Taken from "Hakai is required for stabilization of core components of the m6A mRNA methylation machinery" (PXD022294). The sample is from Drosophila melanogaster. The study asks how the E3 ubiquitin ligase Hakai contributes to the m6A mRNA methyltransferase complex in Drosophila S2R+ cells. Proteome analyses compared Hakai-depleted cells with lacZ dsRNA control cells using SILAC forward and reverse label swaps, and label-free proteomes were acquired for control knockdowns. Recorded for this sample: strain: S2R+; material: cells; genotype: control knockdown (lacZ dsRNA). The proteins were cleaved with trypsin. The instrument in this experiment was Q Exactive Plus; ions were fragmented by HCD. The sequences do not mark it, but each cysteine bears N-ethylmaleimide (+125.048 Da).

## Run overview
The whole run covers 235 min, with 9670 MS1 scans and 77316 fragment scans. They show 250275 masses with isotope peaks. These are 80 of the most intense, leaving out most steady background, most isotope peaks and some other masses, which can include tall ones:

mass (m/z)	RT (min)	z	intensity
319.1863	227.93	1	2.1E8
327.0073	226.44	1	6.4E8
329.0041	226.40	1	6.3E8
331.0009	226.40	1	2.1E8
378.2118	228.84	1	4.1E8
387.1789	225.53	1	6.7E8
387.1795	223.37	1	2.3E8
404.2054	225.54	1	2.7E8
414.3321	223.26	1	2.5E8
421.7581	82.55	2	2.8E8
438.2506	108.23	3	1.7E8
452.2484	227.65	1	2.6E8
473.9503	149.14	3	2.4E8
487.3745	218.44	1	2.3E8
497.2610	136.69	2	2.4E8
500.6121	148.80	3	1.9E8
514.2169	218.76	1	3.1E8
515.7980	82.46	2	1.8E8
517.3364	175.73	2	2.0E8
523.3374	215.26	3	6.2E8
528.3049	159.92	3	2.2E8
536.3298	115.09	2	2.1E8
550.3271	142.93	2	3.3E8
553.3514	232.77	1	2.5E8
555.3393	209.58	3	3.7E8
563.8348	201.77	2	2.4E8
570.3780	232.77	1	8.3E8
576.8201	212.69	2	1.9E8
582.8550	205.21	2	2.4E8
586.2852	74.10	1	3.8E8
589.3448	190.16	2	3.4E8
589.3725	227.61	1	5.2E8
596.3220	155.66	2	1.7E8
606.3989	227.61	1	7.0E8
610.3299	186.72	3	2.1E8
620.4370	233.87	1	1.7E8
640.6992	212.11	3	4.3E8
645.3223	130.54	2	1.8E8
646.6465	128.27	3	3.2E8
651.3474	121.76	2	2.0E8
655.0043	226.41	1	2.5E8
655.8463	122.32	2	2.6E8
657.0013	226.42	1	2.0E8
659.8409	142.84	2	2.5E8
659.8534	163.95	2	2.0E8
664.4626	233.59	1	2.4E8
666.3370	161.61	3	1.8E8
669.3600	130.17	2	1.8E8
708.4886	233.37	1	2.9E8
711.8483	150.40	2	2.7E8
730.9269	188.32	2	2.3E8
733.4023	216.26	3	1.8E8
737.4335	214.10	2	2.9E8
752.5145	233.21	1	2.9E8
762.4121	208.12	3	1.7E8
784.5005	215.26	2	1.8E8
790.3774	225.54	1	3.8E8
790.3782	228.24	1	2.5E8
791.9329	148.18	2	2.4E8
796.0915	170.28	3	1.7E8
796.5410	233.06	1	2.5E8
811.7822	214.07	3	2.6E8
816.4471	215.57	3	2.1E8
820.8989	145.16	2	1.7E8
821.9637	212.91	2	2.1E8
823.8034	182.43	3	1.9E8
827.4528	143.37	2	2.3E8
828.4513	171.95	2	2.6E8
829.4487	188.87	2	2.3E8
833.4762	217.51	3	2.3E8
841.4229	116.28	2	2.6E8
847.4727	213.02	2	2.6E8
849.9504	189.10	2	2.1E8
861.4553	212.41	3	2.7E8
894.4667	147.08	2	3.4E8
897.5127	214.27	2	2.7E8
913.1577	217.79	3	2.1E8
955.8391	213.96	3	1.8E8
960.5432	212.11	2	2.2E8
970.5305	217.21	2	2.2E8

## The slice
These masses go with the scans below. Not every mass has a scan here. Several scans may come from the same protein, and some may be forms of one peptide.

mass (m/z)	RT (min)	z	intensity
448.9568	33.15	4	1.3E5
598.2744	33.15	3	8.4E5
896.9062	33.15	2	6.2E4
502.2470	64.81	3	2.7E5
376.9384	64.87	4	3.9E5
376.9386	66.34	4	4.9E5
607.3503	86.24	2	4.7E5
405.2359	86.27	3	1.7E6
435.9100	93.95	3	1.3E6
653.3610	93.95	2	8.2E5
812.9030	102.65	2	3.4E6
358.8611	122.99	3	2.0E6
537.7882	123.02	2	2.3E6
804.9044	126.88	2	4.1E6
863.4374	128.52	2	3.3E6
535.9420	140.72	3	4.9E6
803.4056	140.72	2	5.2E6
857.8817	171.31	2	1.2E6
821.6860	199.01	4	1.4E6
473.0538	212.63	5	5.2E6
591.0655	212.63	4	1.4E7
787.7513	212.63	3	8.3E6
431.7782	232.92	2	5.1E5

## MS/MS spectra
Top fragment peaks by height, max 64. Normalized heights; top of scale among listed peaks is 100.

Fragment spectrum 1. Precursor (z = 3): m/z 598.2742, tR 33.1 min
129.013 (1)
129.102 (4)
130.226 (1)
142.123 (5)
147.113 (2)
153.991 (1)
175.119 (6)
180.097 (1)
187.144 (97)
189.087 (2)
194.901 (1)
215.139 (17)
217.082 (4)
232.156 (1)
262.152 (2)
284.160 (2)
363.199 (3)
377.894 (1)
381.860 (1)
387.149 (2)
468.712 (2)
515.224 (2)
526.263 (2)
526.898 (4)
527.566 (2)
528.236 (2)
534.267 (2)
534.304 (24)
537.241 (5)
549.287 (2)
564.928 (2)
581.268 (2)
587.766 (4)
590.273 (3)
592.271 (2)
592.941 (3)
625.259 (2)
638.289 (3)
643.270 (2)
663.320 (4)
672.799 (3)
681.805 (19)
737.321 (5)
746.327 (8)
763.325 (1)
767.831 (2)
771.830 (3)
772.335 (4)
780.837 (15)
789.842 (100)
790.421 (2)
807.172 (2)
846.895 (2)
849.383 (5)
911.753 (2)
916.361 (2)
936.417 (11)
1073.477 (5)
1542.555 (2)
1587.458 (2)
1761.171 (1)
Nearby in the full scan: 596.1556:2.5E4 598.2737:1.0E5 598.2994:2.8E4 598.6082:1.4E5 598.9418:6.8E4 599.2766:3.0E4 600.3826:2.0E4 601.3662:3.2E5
Hits:
1. TISESTTHSGEHYTSR (0.99)
Source protein: Eukaryotic translation initiation factor 2-alpha kinase (PEK, Q9NIV1)
Annotation:
- y1, 175.12
- a2, 187.14
- internal ST, 189.09
- b2, 215.14
- internal SE, 217.08
- y2, 262.15
- b3-18, 284.16
- y3, 363.20
- y8^2+, 468.71
- y4, 526.26
- y14^3+, 526.90
- y9-18^2+, 528.24
- y9^2+, 537.24
- y10^2+, 587.77
- precursor-18^3+, 592.27
- y11^2+, 638.29
- y5, 663.32
- y12-18^2+, 672.80
- y12^2+, 681.81
- y13-18^2+, 737.32
- y13^2+, 746.33
- y14-18^2+, 780.84
- y14^2+, 789.84
- y7, 849.38
- y8, 936.42
- y9, 1073.48

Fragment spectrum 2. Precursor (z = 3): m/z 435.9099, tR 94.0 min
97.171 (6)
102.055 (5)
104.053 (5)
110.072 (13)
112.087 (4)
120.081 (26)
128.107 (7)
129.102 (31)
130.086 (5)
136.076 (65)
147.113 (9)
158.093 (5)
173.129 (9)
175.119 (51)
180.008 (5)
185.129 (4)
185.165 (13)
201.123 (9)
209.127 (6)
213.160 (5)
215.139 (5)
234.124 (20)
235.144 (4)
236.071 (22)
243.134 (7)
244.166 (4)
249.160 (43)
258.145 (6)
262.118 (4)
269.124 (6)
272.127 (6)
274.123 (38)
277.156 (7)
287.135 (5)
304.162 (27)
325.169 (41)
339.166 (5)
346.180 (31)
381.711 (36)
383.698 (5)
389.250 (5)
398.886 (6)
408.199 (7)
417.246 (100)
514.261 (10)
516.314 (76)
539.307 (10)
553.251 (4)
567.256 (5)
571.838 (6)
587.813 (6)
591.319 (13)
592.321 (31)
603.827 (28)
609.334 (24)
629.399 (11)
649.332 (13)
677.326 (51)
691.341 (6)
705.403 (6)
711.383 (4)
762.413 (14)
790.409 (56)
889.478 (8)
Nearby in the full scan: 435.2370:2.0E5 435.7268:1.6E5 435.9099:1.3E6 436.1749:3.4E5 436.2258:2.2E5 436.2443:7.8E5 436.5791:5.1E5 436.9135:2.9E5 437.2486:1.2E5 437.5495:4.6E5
Hits:
1. VEREYLVIER (0.99)
Source protein: Eukaryotic translation initiation factor 2-alpha kinase (PEK, Q9NIV1)
Annotation:
- imm. E, 102.06
- imm. R-17, 112.09
- imm. Y, 136.08
- y1-17, 158.09
- y1, 175.12
- internal LV-28, 185.17
- a2, 201.12
- y3^2+, 209.13
- internal LV, 213.16
- internal IE-28, 215.14
- internal IE, 243.13
- internal YL-28, 249.16
- internal YL, 277.16
- y2-17, 287.14
- y2, 304.16
- b5^2+, 339.17
- y3, 417.25
- b4, 514.26
- y4, 516.31
- y8^2+, 539.31
- y9^2+, 603.83
- y5, 629.40
- a5, 649.33
- b5, 677.33
- a6, 762.41
- b6, 790.41
- b7, 889.48

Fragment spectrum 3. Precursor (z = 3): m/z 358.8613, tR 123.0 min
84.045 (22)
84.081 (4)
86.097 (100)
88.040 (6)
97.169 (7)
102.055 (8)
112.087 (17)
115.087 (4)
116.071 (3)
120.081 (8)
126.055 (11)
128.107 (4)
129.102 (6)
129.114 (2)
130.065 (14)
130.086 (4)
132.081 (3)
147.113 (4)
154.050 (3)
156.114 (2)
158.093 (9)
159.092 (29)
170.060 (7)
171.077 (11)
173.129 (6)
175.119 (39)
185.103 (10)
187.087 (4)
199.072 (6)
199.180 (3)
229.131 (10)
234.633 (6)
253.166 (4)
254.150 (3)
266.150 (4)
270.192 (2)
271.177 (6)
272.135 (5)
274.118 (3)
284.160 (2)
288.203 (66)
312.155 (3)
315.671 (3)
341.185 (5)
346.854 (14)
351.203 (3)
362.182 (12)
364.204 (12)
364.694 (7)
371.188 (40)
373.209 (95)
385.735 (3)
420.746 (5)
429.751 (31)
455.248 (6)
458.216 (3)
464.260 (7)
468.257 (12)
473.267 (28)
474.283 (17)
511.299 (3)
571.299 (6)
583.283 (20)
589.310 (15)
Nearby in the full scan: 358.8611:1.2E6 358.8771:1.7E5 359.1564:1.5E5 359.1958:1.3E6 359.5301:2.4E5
Hits:
1. ESLRDWLR (0.99)
Source protein: Eukaryotic translation initiation factor 2-alpha kinase (PEK, Q9NIV1)
Annotation:
- imm. E-18, 84.05
- imm. L/I, 86.10
- imm. D, 88.04
- a1, 102.06
- imm. R-17, 112.09
- imm. R, 129.11
- y1-17, 158.09
- imm. W, 159.09
- y1, 175.12
- b2-18, 199.07
- y3-17^2+, 229.13
- b4-18^2+, 234.63
- y2-18, 270.19
- y2-17, 271.18
- internal RD, 272.14
- y2, 288.20
- b3-18, 312.16
- y5-18^2+, 364.20
- y5-17^2+, 364.69
- y5^2+, 373.21
- y6-18^2+, 420.75
- y6^2+, 429.75
- internal RDW, 458.22
- y7-18^2+, 464.26
- b4-18, 468.26
- y7^2+, 473.27
- y3, 474.28
- y4-18, 571.30
- b5-18, 583.28
- y4, 589.31

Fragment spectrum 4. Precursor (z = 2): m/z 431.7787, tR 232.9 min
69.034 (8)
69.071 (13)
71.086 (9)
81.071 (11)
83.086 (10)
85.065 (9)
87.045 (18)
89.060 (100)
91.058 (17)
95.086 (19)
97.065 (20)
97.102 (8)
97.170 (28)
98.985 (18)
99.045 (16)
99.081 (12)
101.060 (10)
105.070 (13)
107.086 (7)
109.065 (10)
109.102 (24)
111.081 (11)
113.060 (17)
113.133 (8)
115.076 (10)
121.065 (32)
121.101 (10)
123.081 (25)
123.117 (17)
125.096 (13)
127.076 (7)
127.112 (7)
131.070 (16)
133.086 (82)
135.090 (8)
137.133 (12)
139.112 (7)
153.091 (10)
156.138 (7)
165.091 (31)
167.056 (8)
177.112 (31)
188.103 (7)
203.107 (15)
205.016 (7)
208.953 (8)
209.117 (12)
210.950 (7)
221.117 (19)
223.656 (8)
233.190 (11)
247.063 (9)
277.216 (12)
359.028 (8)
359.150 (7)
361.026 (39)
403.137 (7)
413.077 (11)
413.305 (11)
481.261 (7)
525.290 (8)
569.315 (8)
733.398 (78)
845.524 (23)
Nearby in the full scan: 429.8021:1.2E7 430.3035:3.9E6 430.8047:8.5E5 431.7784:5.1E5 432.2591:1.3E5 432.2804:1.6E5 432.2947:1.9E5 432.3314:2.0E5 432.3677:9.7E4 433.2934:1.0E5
Hits:
1. SLVIFRK (0.25)
2. something else (0.75)
Source protein: Eukaryotic translation initiation factor 2-alpha kinase (PEK, Q9NIV1), if the peptide is right
Annotation: no assignments

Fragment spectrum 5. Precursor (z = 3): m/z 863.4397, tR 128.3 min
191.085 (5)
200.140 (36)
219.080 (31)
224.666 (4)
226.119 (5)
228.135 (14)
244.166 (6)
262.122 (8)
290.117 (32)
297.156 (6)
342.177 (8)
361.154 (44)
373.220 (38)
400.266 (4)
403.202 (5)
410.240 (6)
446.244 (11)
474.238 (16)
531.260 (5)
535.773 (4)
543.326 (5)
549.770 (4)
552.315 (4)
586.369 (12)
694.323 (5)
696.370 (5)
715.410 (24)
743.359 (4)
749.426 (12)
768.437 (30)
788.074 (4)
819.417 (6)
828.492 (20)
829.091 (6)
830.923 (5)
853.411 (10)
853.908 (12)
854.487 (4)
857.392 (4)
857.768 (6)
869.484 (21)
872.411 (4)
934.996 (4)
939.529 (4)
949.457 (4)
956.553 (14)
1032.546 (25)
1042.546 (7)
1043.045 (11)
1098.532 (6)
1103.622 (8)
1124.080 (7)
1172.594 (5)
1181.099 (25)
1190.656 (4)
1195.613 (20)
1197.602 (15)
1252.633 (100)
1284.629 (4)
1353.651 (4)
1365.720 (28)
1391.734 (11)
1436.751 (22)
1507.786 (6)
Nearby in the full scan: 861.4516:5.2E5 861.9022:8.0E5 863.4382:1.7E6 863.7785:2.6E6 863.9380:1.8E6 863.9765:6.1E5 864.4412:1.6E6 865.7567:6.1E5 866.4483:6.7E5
Hits:
1. NINYSQHQLVSNSFQIESVRPK (0.90)
Source protein: Eukaryotic translation initiation factor 2-alpha kinase (PEK, Q9NIV1)
Annotation:
- a2, 200.14
- b2, 228.14
- y2, 244.17
- b3, 342.18
- y3, 400.27
- b9^2+, 549.77
- y9^2+, 552.32
- y5, 586.37
- y12^2+, 696.37
- y6, 715.41
- b13^2+, 743.36
- y7, 828.49
- b7, 857.39
- precursor-17^3+, 857.77
- b15-17^2+, 872.41
- y16^2+, 935.00
- y8-17, 939.53
- y8, 956.55
- y18^2+, 1042.55
- y18^2+ isotope, 1043.05
- b9, 1098.53
- y9, 1103.62
- y19^2+, 1124.08
- y20-17^2+, 1172.59
- y20^2+, 1181.10
- y10, 1190.66
- b10, 1197.60
- b11, 1284.63
- y12, 1391.73
Another precursor seems to contribute: M(ox)AAAIGYYTPQGIPTR, charge 2, m/z 863.43; its peaks: b2 219.08, b3 290.12, b4 361.15, y3 373.22, b5 474.24, b6 531.26, y5 543.33, b7 694.32, y7 768.44, y8 869.48, y9 1032.55, y10 1195.61, y11 1252.63, b13 1353.65, y12 1365.72, y13 1436.75, y14 1507.79

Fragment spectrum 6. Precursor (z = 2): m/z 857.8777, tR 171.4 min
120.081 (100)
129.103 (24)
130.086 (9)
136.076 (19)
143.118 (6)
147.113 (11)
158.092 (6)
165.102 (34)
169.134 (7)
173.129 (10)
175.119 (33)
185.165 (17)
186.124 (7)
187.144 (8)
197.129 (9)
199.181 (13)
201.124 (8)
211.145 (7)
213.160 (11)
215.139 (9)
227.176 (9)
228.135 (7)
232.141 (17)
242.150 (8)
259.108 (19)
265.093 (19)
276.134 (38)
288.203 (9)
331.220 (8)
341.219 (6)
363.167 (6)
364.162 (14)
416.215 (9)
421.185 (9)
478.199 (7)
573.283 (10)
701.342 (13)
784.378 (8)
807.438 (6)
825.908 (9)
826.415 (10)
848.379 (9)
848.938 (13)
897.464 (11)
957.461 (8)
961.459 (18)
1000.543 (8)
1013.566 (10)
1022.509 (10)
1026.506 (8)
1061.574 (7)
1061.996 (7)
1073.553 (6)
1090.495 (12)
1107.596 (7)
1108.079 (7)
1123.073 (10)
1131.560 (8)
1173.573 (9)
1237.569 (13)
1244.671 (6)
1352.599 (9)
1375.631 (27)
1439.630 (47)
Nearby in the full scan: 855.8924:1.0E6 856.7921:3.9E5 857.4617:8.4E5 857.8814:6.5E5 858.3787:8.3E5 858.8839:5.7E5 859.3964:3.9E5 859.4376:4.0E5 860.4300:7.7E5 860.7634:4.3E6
Hits:
1. FQSDFELM(ox)QCLGR (0.99)
Source protein: Eukaryotic translation initiation factor 2-alpha kinase (PEK, Q9NIV1)
Annotation:
- imm. F, 120.08
- y1-17, 158.09
- y1, 175.12
- y2, 232.14
- b2-17, 259.11
- b2, 276.13
- b3, 363.17
- b4, 478.20
- y4, 573.28
- y5, 701.34
- y6-64, 784.38
- y6, 848.38
- y7-64, 897.46
- y7, 961.46
- y8-64, 1026.51
- y8, 1090.50
- y9-64, 1173.57
- y9, 1237.57
- y10, 1352.60
- y11-64, 1375.63
- y11, 1439.63

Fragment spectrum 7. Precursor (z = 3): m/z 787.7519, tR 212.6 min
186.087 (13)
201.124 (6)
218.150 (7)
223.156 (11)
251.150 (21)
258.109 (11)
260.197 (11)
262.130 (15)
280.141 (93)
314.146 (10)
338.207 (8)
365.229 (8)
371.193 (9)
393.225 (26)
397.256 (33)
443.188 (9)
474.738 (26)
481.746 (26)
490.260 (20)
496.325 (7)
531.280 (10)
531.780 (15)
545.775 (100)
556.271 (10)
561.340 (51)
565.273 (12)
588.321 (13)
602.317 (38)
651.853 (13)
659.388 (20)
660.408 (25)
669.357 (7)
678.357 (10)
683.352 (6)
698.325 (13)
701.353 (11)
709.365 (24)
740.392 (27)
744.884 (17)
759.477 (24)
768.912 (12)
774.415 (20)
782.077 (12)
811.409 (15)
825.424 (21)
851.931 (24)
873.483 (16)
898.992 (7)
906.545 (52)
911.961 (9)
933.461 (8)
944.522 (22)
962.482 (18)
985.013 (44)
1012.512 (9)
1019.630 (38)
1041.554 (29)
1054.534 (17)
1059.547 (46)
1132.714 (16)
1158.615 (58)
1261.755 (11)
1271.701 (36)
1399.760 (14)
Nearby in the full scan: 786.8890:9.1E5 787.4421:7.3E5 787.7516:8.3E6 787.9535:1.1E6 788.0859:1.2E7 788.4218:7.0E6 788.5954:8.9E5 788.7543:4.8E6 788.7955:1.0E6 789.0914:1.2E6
Hits:
1. AAHIGDIFHQIVDAVDYVHLK (0.99)
Source protein: Eukaryotic translation initiation factor 2-alpha kinase (PEK, Q9NIV1)
Annotation:
- internal HI-28, 223.16
- internal HI, 251.15
- y2, 260.20
- b3-18, 262.13
- b3, 280.14
- a4, 365.23
- b4, 393.23
- y3, 397.26
- b9^2+, 481.75
- y4, 496.33
- b10^2+, 545.78
- b6, 565.27
- b11^2+, 602.32
- b12^2+, 651.85
- y5, 659.39
- b7, 678.36
- b13^2+, 709.37
- y19^3+, 740.39
- b14^2+, 744.88
- y13^2+, 768.91
- y6, 774.42
- precursor-17^3+, 782.08
- b8, 825.42
- b16^2+, 851.93
- y7, 873.48
- y15^2+, 898.99
- b17^2+, 933.46
- y8, 944.52
- b9, 962.48
- y17^2+, 985.01
- y18^2+, 1041.55
- y9, 1059.55
- y10, 1158.62
- y11, 1271.70
- y12, 1399.76
Another precursor seems to contribute: GQQELLFVVPFVAK, charge 2, m/z 787.95; its peaks: b2 186.09, y2 218.15, b3 314.15, b4 443.19, b5 556.27, y5 561.34, y6 660.41, b6 669.36, y7 759.48, y8 906.55, y9 1019.63, y10 1132.71, y11 1261.76

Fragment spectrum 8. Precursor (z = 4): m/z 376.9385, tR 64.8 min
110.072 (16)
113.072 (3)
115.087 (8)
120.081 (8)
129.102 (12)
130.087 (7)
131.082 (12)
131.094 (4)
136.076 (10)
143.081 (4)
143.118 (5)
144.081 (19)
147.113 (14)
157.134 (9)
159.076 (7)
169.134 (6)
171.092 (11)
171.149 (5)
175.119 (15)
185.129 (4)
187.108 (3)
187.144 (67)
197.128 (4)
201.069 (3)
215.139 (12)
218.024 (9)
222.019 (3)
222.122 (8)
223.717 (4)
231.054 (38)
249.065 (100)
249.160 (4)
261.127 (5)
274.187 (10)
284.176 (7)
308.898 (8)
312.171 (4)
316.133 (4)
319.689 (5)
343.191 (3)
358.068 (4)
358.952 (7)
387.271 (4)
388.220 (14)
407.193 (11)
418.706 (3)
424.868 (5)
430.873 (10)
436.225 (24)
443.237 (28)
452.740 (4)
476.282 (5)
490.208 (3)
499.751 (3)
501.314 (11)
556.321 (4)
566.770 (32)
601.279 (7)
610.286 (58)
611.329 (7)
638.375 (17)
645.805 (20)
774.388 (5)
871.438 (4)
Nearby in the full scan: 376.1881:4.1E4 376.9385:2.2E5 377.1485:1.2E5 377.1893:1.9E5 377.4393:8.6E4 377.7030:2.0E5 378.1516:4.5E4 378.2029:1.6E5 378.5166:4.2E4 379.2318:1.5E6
Hits:
1. TLASCEHHNIVR (0.99)
Source protein: Eukaryotic translation initiation factor 2-alpha kinase (PEK, Q9NIV1)
Annotation:
- imm. H, 110.07
- internal AS-28, 131.08
- internal LA-28, 157.13
- internal AS, 159.08
- y1, 175.12
- internal LA, 185.13
- a2, 187.14
- b2-18, 197.13
- b2, 215.14
- y2, 274.19
- y5^2+, 319.69
- y3, 387.27
- y6^2+, 388.22
- y9^3+, 407.19
- y10^3+, 430.87
- y7^2+, 452.74
- y4, 501.31
- y8^2+, 566.77
- y9-18^2+, 601.28
- y9^2+, 610.29
- y5, 638.38
- y10^2+, 645.81

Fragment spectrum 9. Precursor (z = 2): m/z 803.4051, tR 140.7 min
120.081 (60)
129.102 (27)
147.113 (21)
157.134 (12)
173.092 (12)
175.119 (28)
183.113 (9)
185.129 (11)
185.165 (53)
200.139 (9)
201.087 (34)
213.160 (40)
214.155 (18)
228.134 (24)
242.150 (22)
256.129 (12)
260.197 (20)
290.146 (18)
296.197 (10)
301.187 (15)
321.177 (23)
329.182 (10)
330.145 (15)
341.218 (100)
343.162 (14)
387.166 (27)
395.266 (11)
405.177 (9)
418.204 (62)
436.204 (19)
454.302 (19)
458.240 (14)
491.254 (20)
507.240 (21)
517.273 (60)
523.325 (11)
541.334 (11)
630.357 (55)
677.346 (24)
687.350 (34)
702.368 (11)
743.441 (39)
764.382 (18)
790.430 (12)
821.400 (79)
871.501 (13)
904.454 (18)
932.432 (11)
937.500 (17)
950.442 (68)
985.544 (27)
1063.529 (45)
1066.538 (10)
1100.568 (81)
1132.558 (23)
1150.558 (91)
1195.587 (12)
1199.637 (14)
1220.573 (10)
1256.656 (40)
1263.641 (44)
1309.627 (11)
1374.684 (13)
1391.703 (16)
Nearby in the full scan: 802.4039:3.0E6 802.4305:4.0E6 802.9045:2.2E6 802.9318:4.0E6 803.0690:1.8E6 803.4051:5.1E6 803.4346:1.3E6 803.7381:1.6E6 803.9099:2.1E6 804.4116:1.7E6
Hits:
1. SSVSIDIHSASFDLK (0.90)
Source protein: Eukaryotic translation initiation factor 2-alpha kinase (PEK, Q9NIV1)
Annotation:
- imm. F, 120.08
- y1-18, 129.10
- y1, 147.11
- b3-18, 256.13
- y2, 260.20
- b4-18, 343.16
- b7, 702.37
- y8, 904.45
- y10, 1132.56
Another precursor seems to contribute: LVQLSLEGSGLADSSK, charge 2, m/z 802.43; its peaks: b2 213.16, y3 321.18, b3 341.22, y4 436.20, b4 454.30, y5 507.24, b5 541.33, y7 677.35, y8 764.38, y9 821.40, y10 950.44, y11 1063.53, y12 1150.56, y13 1263.64, y14 1391.70

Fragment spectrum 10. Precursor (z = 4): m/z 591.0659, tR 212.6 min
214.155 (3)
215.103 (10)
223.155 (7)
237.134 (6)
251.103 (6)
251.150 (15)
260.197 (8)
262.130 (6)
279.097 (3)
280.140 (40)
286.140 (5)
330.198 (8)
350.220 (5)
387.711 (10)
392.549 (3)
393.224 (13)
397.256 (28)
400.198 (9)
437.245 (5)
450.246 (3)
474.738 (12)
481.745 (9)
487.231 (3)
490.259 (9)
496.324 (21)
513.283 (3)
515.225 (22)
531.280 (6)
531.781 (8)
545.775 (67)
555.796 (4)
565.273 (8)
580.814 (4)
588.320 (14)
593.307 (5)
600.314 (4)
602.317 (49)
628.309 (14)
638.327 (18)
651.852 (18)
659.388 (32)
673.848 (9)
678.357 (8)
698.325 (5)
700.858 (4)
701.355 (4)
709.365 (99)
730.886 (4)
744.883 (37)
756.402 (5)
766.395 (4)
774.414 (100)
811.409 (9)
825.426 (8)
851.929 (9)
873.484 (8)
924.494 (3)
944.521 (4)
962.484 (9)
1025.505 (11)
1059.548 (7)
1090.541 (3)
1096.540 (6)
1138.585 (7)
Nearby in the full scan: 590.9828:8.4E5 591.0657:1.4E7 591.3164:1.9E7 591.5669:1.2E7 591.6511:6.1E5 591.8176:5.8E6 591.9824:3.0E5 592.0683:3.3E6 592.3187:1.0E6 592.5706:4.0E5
Same neutral mass as scan 7, in a different charge state and at about the same time. Shared peaks include that scan's y2, y3, y4, y5, y6, y7, y8 and y9.
Hits:
1. AAHIGDIFHQIVDAVDYVHLK (0.99)
Source protein: Eukaryotic translation initiation factor 2-alpha kinase (PEK, Q9NIV1)
Annotation:
- internal VD, 215.10
- internal HI-28, 223.16
- internal VH, 237.13
- internal DY-28, 251.10
- internal HI, 251.15
- y2, 260.20
- b3-18, 262.13
- internal DY, 279.10
- b3, 280.14
- internal IGD, 286.14
- y5^2+, 330.20
- internal VHL, 350.22
- y6^2+, 387.71
- b4, 393.22
- y3, 397.26
- internal YVH, 400.20
- y7^2+, 437.25
- b5, 450.25
- b9^2+, 481.75
- y4, 496.32
- internal YVHL, 513.28
- internal DYVH, 515.23
- b10^2+, 545.78
- b6, 565.27
- b11-18^2+, 593.31
- b11^2+, 602.32
- b12^2+, 651.85
- y5, 659.39
- b7, 678.36
- b13-17^2+, 700.86
- b19^3+, 701.36
- b13^2+, 709.37
- b14^2+, 744.88
- y6-18, 756.40
- y6, 774.41
- b8, 825.43
- b16^2+, 851.93
- y7, 873.48
- y8, 944.52
- b9, 962.48
- y9, 1059.55
- b10, 1090.54

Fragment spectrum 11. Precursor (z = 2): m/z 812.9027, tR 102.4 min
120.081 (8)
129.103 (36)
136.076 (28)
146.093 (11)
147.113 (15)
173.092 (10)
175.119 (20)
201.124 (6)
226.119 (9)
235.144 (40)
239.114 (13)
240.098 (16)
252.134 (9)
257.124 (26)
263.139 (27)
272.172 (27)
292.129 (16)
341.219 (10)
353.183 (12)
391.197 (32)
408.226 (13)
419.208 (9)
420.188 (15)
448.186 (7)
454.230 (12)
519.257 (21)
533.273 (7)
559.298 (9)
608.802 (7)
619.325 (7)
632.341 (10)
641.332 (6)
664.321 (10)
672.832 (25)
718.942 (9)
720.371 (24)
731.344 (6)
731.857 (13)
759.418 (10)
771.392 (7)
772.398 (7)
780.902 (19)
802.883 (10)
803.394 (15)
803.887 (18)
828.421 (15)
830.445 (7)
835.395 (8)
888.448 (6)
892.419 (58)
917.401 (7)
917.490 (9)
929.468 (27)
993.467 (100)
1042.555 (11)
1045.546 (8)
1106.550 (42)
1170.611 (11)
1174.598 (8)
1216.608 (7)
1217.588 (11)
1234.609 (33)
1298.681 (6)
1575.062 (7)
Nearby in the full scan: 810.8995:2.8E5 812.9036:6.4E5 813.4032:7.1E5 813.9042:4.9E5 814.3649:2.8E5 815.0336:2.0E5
Hits:
1. VYQQLTGDTSLM(ox)PR (0.99)
Source protein: Eukaryotic translation initiation factor 2-alpha kinase (PEK, Q9NIV1)
Annotation:
- imm. Y, 136.08
- y1, 175.12
- internal SL, 201.12
- a2, 235.14
- internal QQ, 257.12
- b2, 263.14
- y2, 272.17
- internal YQ, 292.13
- b3, 391.20
- y3, 419.21
- internal YQQ, 420.19
- b4, 519.26
- internal YQQL, 533.27
- y11-18^2+, 608.80
- y5, 619.33
- b5, 632.34
- y12-18^2+, 672.83
- y6, 720.37
- b7-18, 772.40
- precursor-64^2+, 780.90
- y8-64, 828.42
- y7, 835.40
- y8, 892.42
- y9-64, 929.47
- y9, 993.47
- y10-64, 1042.56
- y10, 1106.55
- y11-64, 1170.61
- y11-18, 1216.61
- y11-17, 1217.59
- y11, 1234.61

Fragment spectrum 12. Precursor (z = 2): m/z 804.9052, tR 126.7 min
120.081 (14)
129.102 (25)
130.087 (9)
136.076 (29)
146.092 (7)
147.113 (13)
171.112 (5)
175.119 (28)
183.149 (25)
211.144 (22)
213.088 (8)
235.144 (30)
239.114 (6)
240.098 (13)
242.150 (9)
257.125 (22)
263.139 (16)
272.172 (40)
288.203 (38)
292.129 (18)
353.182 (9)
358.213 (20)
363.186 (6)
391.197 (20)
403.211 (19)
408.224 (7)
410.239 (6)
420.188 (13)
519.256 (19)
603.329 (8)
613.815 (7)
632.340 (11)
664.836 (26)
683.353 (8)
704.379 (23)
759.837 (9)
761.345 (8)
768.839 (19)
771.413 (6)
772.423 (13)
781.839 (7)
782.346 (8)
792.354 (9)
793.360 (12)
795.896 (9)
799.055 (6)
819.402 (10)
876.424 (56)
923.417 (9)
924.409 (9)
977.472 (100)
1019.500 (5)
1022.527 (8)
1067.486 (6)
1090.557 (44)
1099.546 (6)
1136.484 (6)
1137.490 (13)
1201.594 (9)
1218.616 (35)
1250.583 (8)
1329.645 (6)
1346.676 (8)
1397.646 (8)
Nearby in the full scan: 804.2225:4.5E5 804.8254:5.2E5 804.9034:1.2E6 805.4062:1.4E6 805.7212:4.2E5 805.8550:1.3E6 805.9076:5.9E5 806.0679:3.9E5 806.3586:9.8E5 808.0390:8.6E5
Against scan 11, this peptide measures about 15.99 Da lighter. Recurring here: that scan's b2, b3, b4, b5, y1 and y2. Shifted by that mass: that scan's y3 to 403.21, y5 to 603.33, y6 to 704.38, y7 to 819.40, y8 to 876.42.
Hits:
1. VYQQLTGDTSLMPR (0.99)
Source protein: Eukaryotic translation initiation factor 2-alpha kinase (PEK, Q9NIV1)
Annotation:
- imm. Y, 136.08
- y1, 175.12
- a2, 235.14
- internal QL, 242.15
- internal QQ, 257.13
- b2, 263.14
- y2, 272.17
- internal YQ, 292.13
- b3, 391.20
- y3, 403.21
- internal YQQ, 420.19
- b4, 519.26
- y5, 603.33
- b5, 632.34
- y12-18^2+, 664.84
- y6, 704.38
- precursor-18^2+, 795.90
- y7, 819.40
- y8, 876.42
- y9, 977.47
- y10, 1090.56
- y11-17, 1201.59
- y11, 1218.62
- y12-17, 1329.65
- y12, 1346.68

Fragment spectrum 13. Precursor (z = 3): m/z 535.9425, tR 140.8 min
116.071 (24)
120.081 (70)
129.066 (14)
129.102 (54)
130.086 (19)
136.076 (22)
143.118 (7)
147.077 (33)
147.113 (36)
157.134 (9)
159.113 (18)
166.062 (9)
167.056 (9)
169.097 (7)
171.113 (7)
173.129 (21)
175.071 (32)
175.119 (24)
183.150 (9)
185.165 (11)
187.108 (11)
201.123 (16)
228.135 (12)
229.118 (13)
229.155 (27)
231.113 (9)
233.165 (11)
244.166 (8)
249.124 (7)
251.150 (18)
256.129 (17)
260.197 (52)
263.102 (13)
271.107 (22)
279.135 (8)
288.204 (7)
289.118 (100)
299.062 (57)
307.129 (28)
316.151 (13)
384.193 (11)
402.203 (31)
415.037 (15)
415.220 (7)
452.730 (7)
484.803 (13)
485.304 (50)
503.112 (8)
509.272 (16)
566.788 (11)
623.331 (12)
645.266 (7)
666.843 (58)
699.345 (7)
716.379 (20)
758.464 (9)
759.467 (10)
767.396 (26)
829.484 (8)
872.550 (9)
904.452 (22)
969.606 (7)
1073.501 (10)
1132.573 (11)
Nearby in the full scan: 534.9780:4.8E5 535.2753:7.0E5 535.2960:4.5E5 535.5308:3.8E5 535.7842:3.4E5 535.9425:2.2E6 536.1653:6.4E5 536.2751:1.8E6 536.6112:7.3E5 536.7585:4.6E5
The same neutral mass as scan 9, in a different charge state and at about the same time. Shared peaks include that scan's y1, y2, y8 and y10.
Hits:
1. SSVSIDIHSASFDLK (0.99)
Source protein: Eukaryotic translation initiation factor 2-alpha kinase (PEK, Q9NIV1)
Annotation:
- imm. F, 120.08
- y1-18, 129.10
- y1-17, 130.09
- a2, 147.08
- y1, 147.11
- b2, 175.07
- b3-18, 256.13
- y2, 260.20
- internal SID, 316.15
- internal VSID, 415.22
- y8^2+, 452.73
- y9^2+, 509.27
- y10^2+, 566.79
- y11^2+, 623.33
- y12^2+, 666.84
- y13^2+, 716.38
- y7, 767.40
- y8, 904.45
- y10, 1132.57

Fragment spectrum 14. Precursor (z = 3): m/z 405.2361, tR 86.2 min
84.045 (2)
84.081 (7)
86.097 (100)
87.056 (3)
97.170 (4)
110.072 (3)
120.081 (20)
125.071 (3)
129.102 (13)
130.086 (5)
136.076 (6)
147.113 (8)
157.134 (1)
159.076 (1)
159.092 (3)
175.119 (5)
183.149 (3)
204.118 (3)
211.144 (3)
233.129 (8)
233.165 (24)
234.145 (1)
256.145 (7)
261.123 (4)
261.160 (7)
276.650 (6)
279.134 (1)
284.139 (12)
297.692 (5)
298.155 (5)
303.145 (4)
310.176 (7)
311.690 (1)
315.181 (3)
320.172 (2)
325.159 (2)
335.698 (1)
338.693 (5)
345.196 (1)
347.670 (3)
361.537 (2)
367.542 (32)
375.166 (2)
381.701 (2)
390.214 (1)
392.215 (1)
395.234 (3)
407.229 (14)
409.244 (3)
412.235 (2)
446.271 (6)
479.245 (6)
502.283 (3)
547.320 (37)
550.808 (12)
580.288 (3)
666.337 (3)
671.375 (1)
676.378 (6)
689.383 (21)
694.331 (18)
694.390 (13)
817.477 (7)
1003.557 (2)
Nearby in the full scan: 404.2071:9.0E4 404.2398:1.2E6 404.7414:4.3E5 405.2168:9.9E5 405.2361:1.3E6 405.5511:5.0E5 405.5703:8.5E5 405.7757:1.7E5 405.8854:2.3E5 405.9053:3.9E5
Hits:
1. IPWKPISASSK (0.99)
Source protein: Eukaryotic translation initiation factor 2-alpha kinase (PEK, Q9NIV1)
Annotation:
- imm. K-17, 84.08
- imm. L/I, 86.10
- y1-18, 129.10
- y1-17, 130.09
- y1, 147.11
- imm. W, 159.09
- a2, 183.15
- b2, 211.14
- y2, 234.15
- b5^2+, 311.69
- y7^2+, 345.20
- y10^3+, 367.54
- y4, 392.22
- y8^2+, 409.24
- internal PWK, 412.24
- y5, 479.25
- y9^2+, 502.28
- y10^2+, 550.81
- y7-18, 671.38
- y7, 689.38
- y8, 817.48
- y9, 1003.56

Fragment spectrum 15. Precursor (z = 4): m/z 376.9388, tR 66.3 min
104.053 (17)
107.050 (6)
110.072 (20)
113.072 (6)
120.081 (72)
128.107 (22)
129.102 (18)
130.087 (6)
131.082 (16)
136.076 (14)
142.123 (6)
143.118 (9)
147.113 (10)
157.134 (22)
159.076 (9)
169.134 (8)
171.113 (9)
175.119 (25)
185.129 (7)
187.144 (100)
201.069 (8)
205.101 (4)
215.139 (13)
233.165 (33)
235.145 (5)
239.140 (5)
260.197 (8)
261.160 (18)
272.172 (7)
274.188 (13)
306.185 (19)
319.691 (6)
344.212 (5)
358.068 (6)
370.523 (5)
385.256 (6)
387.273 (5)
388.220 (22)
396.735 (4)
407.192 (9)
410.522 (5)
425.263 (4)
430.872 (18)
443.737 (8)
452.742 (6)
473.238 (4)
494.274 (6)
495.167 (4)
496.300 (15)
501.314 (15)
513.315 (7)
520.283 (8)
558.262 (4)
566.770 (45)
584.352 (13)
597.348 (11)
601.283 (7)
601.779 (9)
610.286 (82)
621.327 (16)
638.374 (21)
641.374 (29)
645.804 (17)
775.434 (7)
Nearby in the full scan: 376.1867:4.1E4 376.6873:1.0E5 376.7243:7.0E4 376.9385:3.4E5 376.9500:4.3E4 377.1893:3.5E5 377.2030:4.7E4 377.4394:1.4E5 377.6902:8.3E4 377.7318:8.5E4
The same precursor as scan 8, but 2 min later. Recurring here: scan 8's y5^2+, y6^2+, y7^2+, y8^2+, y9^2+, y9^3+, y10^2+ and y10^3+.
Hits:
1. TLASCEHHNIVR (0.99)
Source protein: Eukaryotic translation initiation factor 2-alpha kinase (PEK, Q9NIV1)
Annotation:
- imm. H, 110.07
- internal AS-28, 131.08
- internal LA-28, 157.13
- internal AS, 159.08
- y1, 175.12
- internal LA, 185.13
- a2, 187.14
- b2, 215.14
- y2, 274.19
- y5^2+, 319.69
- y3, 387.27
- y6^2+, 388.22
- y9^3+, 407.19
- y10^3+, 430.87
- y7-18^2+, 443.74
- y7^2+, 452.74
- internal CEH, 495.17
- y4, 501.31
- y8-17^2+, 558.26
- y8^2+, 566.77
- y9-18^2+, 601.28
- y9-17^2+, 601.78
- y9^2+, 610.29
- y5, 638.37
- y10^2+, 645.80
- y6, 775.43

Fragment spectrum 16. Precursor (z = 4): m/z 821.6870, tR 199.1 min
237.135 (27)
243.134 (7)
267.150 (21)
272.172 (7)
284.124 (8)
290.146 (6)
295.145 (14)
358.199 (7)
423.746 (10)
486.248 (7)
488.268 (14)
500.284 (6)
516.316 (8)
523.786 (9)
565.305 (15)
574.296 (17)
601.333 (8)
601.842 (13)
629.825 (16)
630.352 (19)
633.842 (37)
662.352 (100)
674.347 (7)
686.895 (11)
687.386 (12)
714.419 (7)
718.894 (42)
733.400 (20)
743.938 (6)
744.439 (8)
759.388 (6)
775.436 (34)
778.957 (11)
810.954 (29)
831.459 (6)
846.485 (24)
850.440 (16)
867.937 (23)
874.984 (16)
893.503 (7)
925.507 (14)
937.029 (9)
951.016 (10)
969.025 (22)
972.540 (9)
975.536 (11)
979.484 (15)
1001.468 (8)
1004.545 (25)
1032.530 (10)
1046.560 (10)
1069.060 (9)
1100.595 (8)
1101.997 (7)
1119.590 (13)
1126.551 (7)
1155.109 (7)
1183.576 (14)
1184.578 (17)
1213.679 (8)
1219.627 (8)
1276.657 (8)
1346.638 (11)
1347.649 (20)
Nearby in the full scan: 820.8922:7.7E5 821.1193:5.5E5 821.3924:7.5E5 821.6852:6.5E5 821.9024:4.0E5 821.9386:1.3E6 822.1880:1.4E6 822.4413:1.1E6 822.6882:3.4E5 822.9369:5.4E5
Hits:
1. HVPVQTAIEATEASTQALLGPVVPM(ox)QRPGNR (0.98)
Source protein: Eukaryotic translation initiation factor 2-alpha kinase (PEK, Q9NIV1)
Annotation:
- b2, 237.14
- y6^3+, 243.13
- b7-18^2+, 358.20
- b8^2+, 423.75
- y8^2+, 486.25
- b9^2+, 488.27
- b10^2+, 523.79
- b11-18^2+, 565.31
- y11-64^2+, 601.84
- b12-18^2+, 629.83
- y11^2+, 633.84
- b13^2+, 674.35
- y13-64^2+, 686.90
- y13^2+, 718.89
- b7, 733.40
- b15-18^2+, 759.39
- y14^2+, 775.44
- y15-64^2+, 778.96
- y15^2+, 810.95
- b8, 846.49
- b17^2+, 867.94
- y16^2+, 874.98
- y17-64^2+, 893.50
- y17^2+, 925.51
- y18-64^2+, 937.03
- y18^2+, 969.03
- y19-64^2+, 972.54
- b9, 975.54
- y19^2+, 1004.55
- b10, 1046.56
- y20^2+, 1069.06
- y21^2+, 1119.59
- y22^2+, 1155.11
- y23^2+, 1219.63
- b12, 1276.66

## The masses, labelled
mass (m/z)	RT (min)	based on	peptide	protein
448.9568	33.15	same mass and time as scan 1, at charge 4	TISESTTHSGEHYTSR	PEK
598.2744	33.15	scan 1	TISESTTHSGEHYTSR	PEK
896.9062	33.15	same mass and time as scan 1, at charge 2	TISESTTHSGEHYTSR	PEK
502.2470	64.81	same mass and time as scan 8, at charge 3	TLASCEHHNIVR	PEK
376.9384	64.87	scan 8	TLASCEHHNIVR	PEK
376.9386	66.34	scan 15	TLASCEHHNIVR	PEK
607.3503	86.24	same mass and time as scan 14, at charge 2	IPWKPISASSK	PEK
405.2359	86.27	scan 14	IPWKPISASSK	PEK
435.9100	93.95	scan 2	VEREYLVIER	PEK
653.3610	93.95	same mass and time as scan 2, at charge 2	VEREYLVIER	PEK
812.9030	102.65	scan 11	VYQQLTGDTSLM(ox)PR	PEK
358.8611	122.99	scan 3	ESLRDWLR	PEK
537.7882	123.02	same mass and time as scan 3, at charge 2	ESLRDWLR	PEK
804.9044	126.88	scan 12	VYQQLTGDTSLMPR	PEK
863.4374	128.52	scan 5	NINYSQHQLVSNSFQIESVRPK	PEK
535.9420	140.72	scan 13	SSVSIDIHSASFDLK	PEK
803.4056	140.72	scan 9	SSVSIDIHSASFDLK	PEK
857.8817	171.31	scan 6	FQSDFELM(ox)QCLGR	PEK
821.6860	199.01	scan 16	HVPVQTAIEATEASTQALLGPVVPM(ox)QRPGNR	PEK
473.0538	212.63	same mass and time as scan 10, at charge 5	AAHIGDIFHQIVDAVDYVHLK	PEK
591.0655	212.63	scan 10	AAHIGDIFHQIVDAVDYVHLK	PEK
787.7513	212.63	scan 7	AAHIGDIFHQIVDAVDYVHLK	PEK
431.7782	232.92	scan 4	SLVIFRK (only a guess)	PEK, if the peptide is right

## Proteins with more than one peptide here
- Scans 1, 2, 3, 5, 6, 7, 8, 9, 10, 11, 12, 13, 14, 15 and 16: 11 peptides of Eukaryotic translation initiation factor 2-alpha kinase (PEK, Q9NIV1). These scans cover residues 394-418, 570-610, 622-650, 691-702, 838-874, 939-946 and 954-974 of its 1162 residues. Scan 4 may belong here too.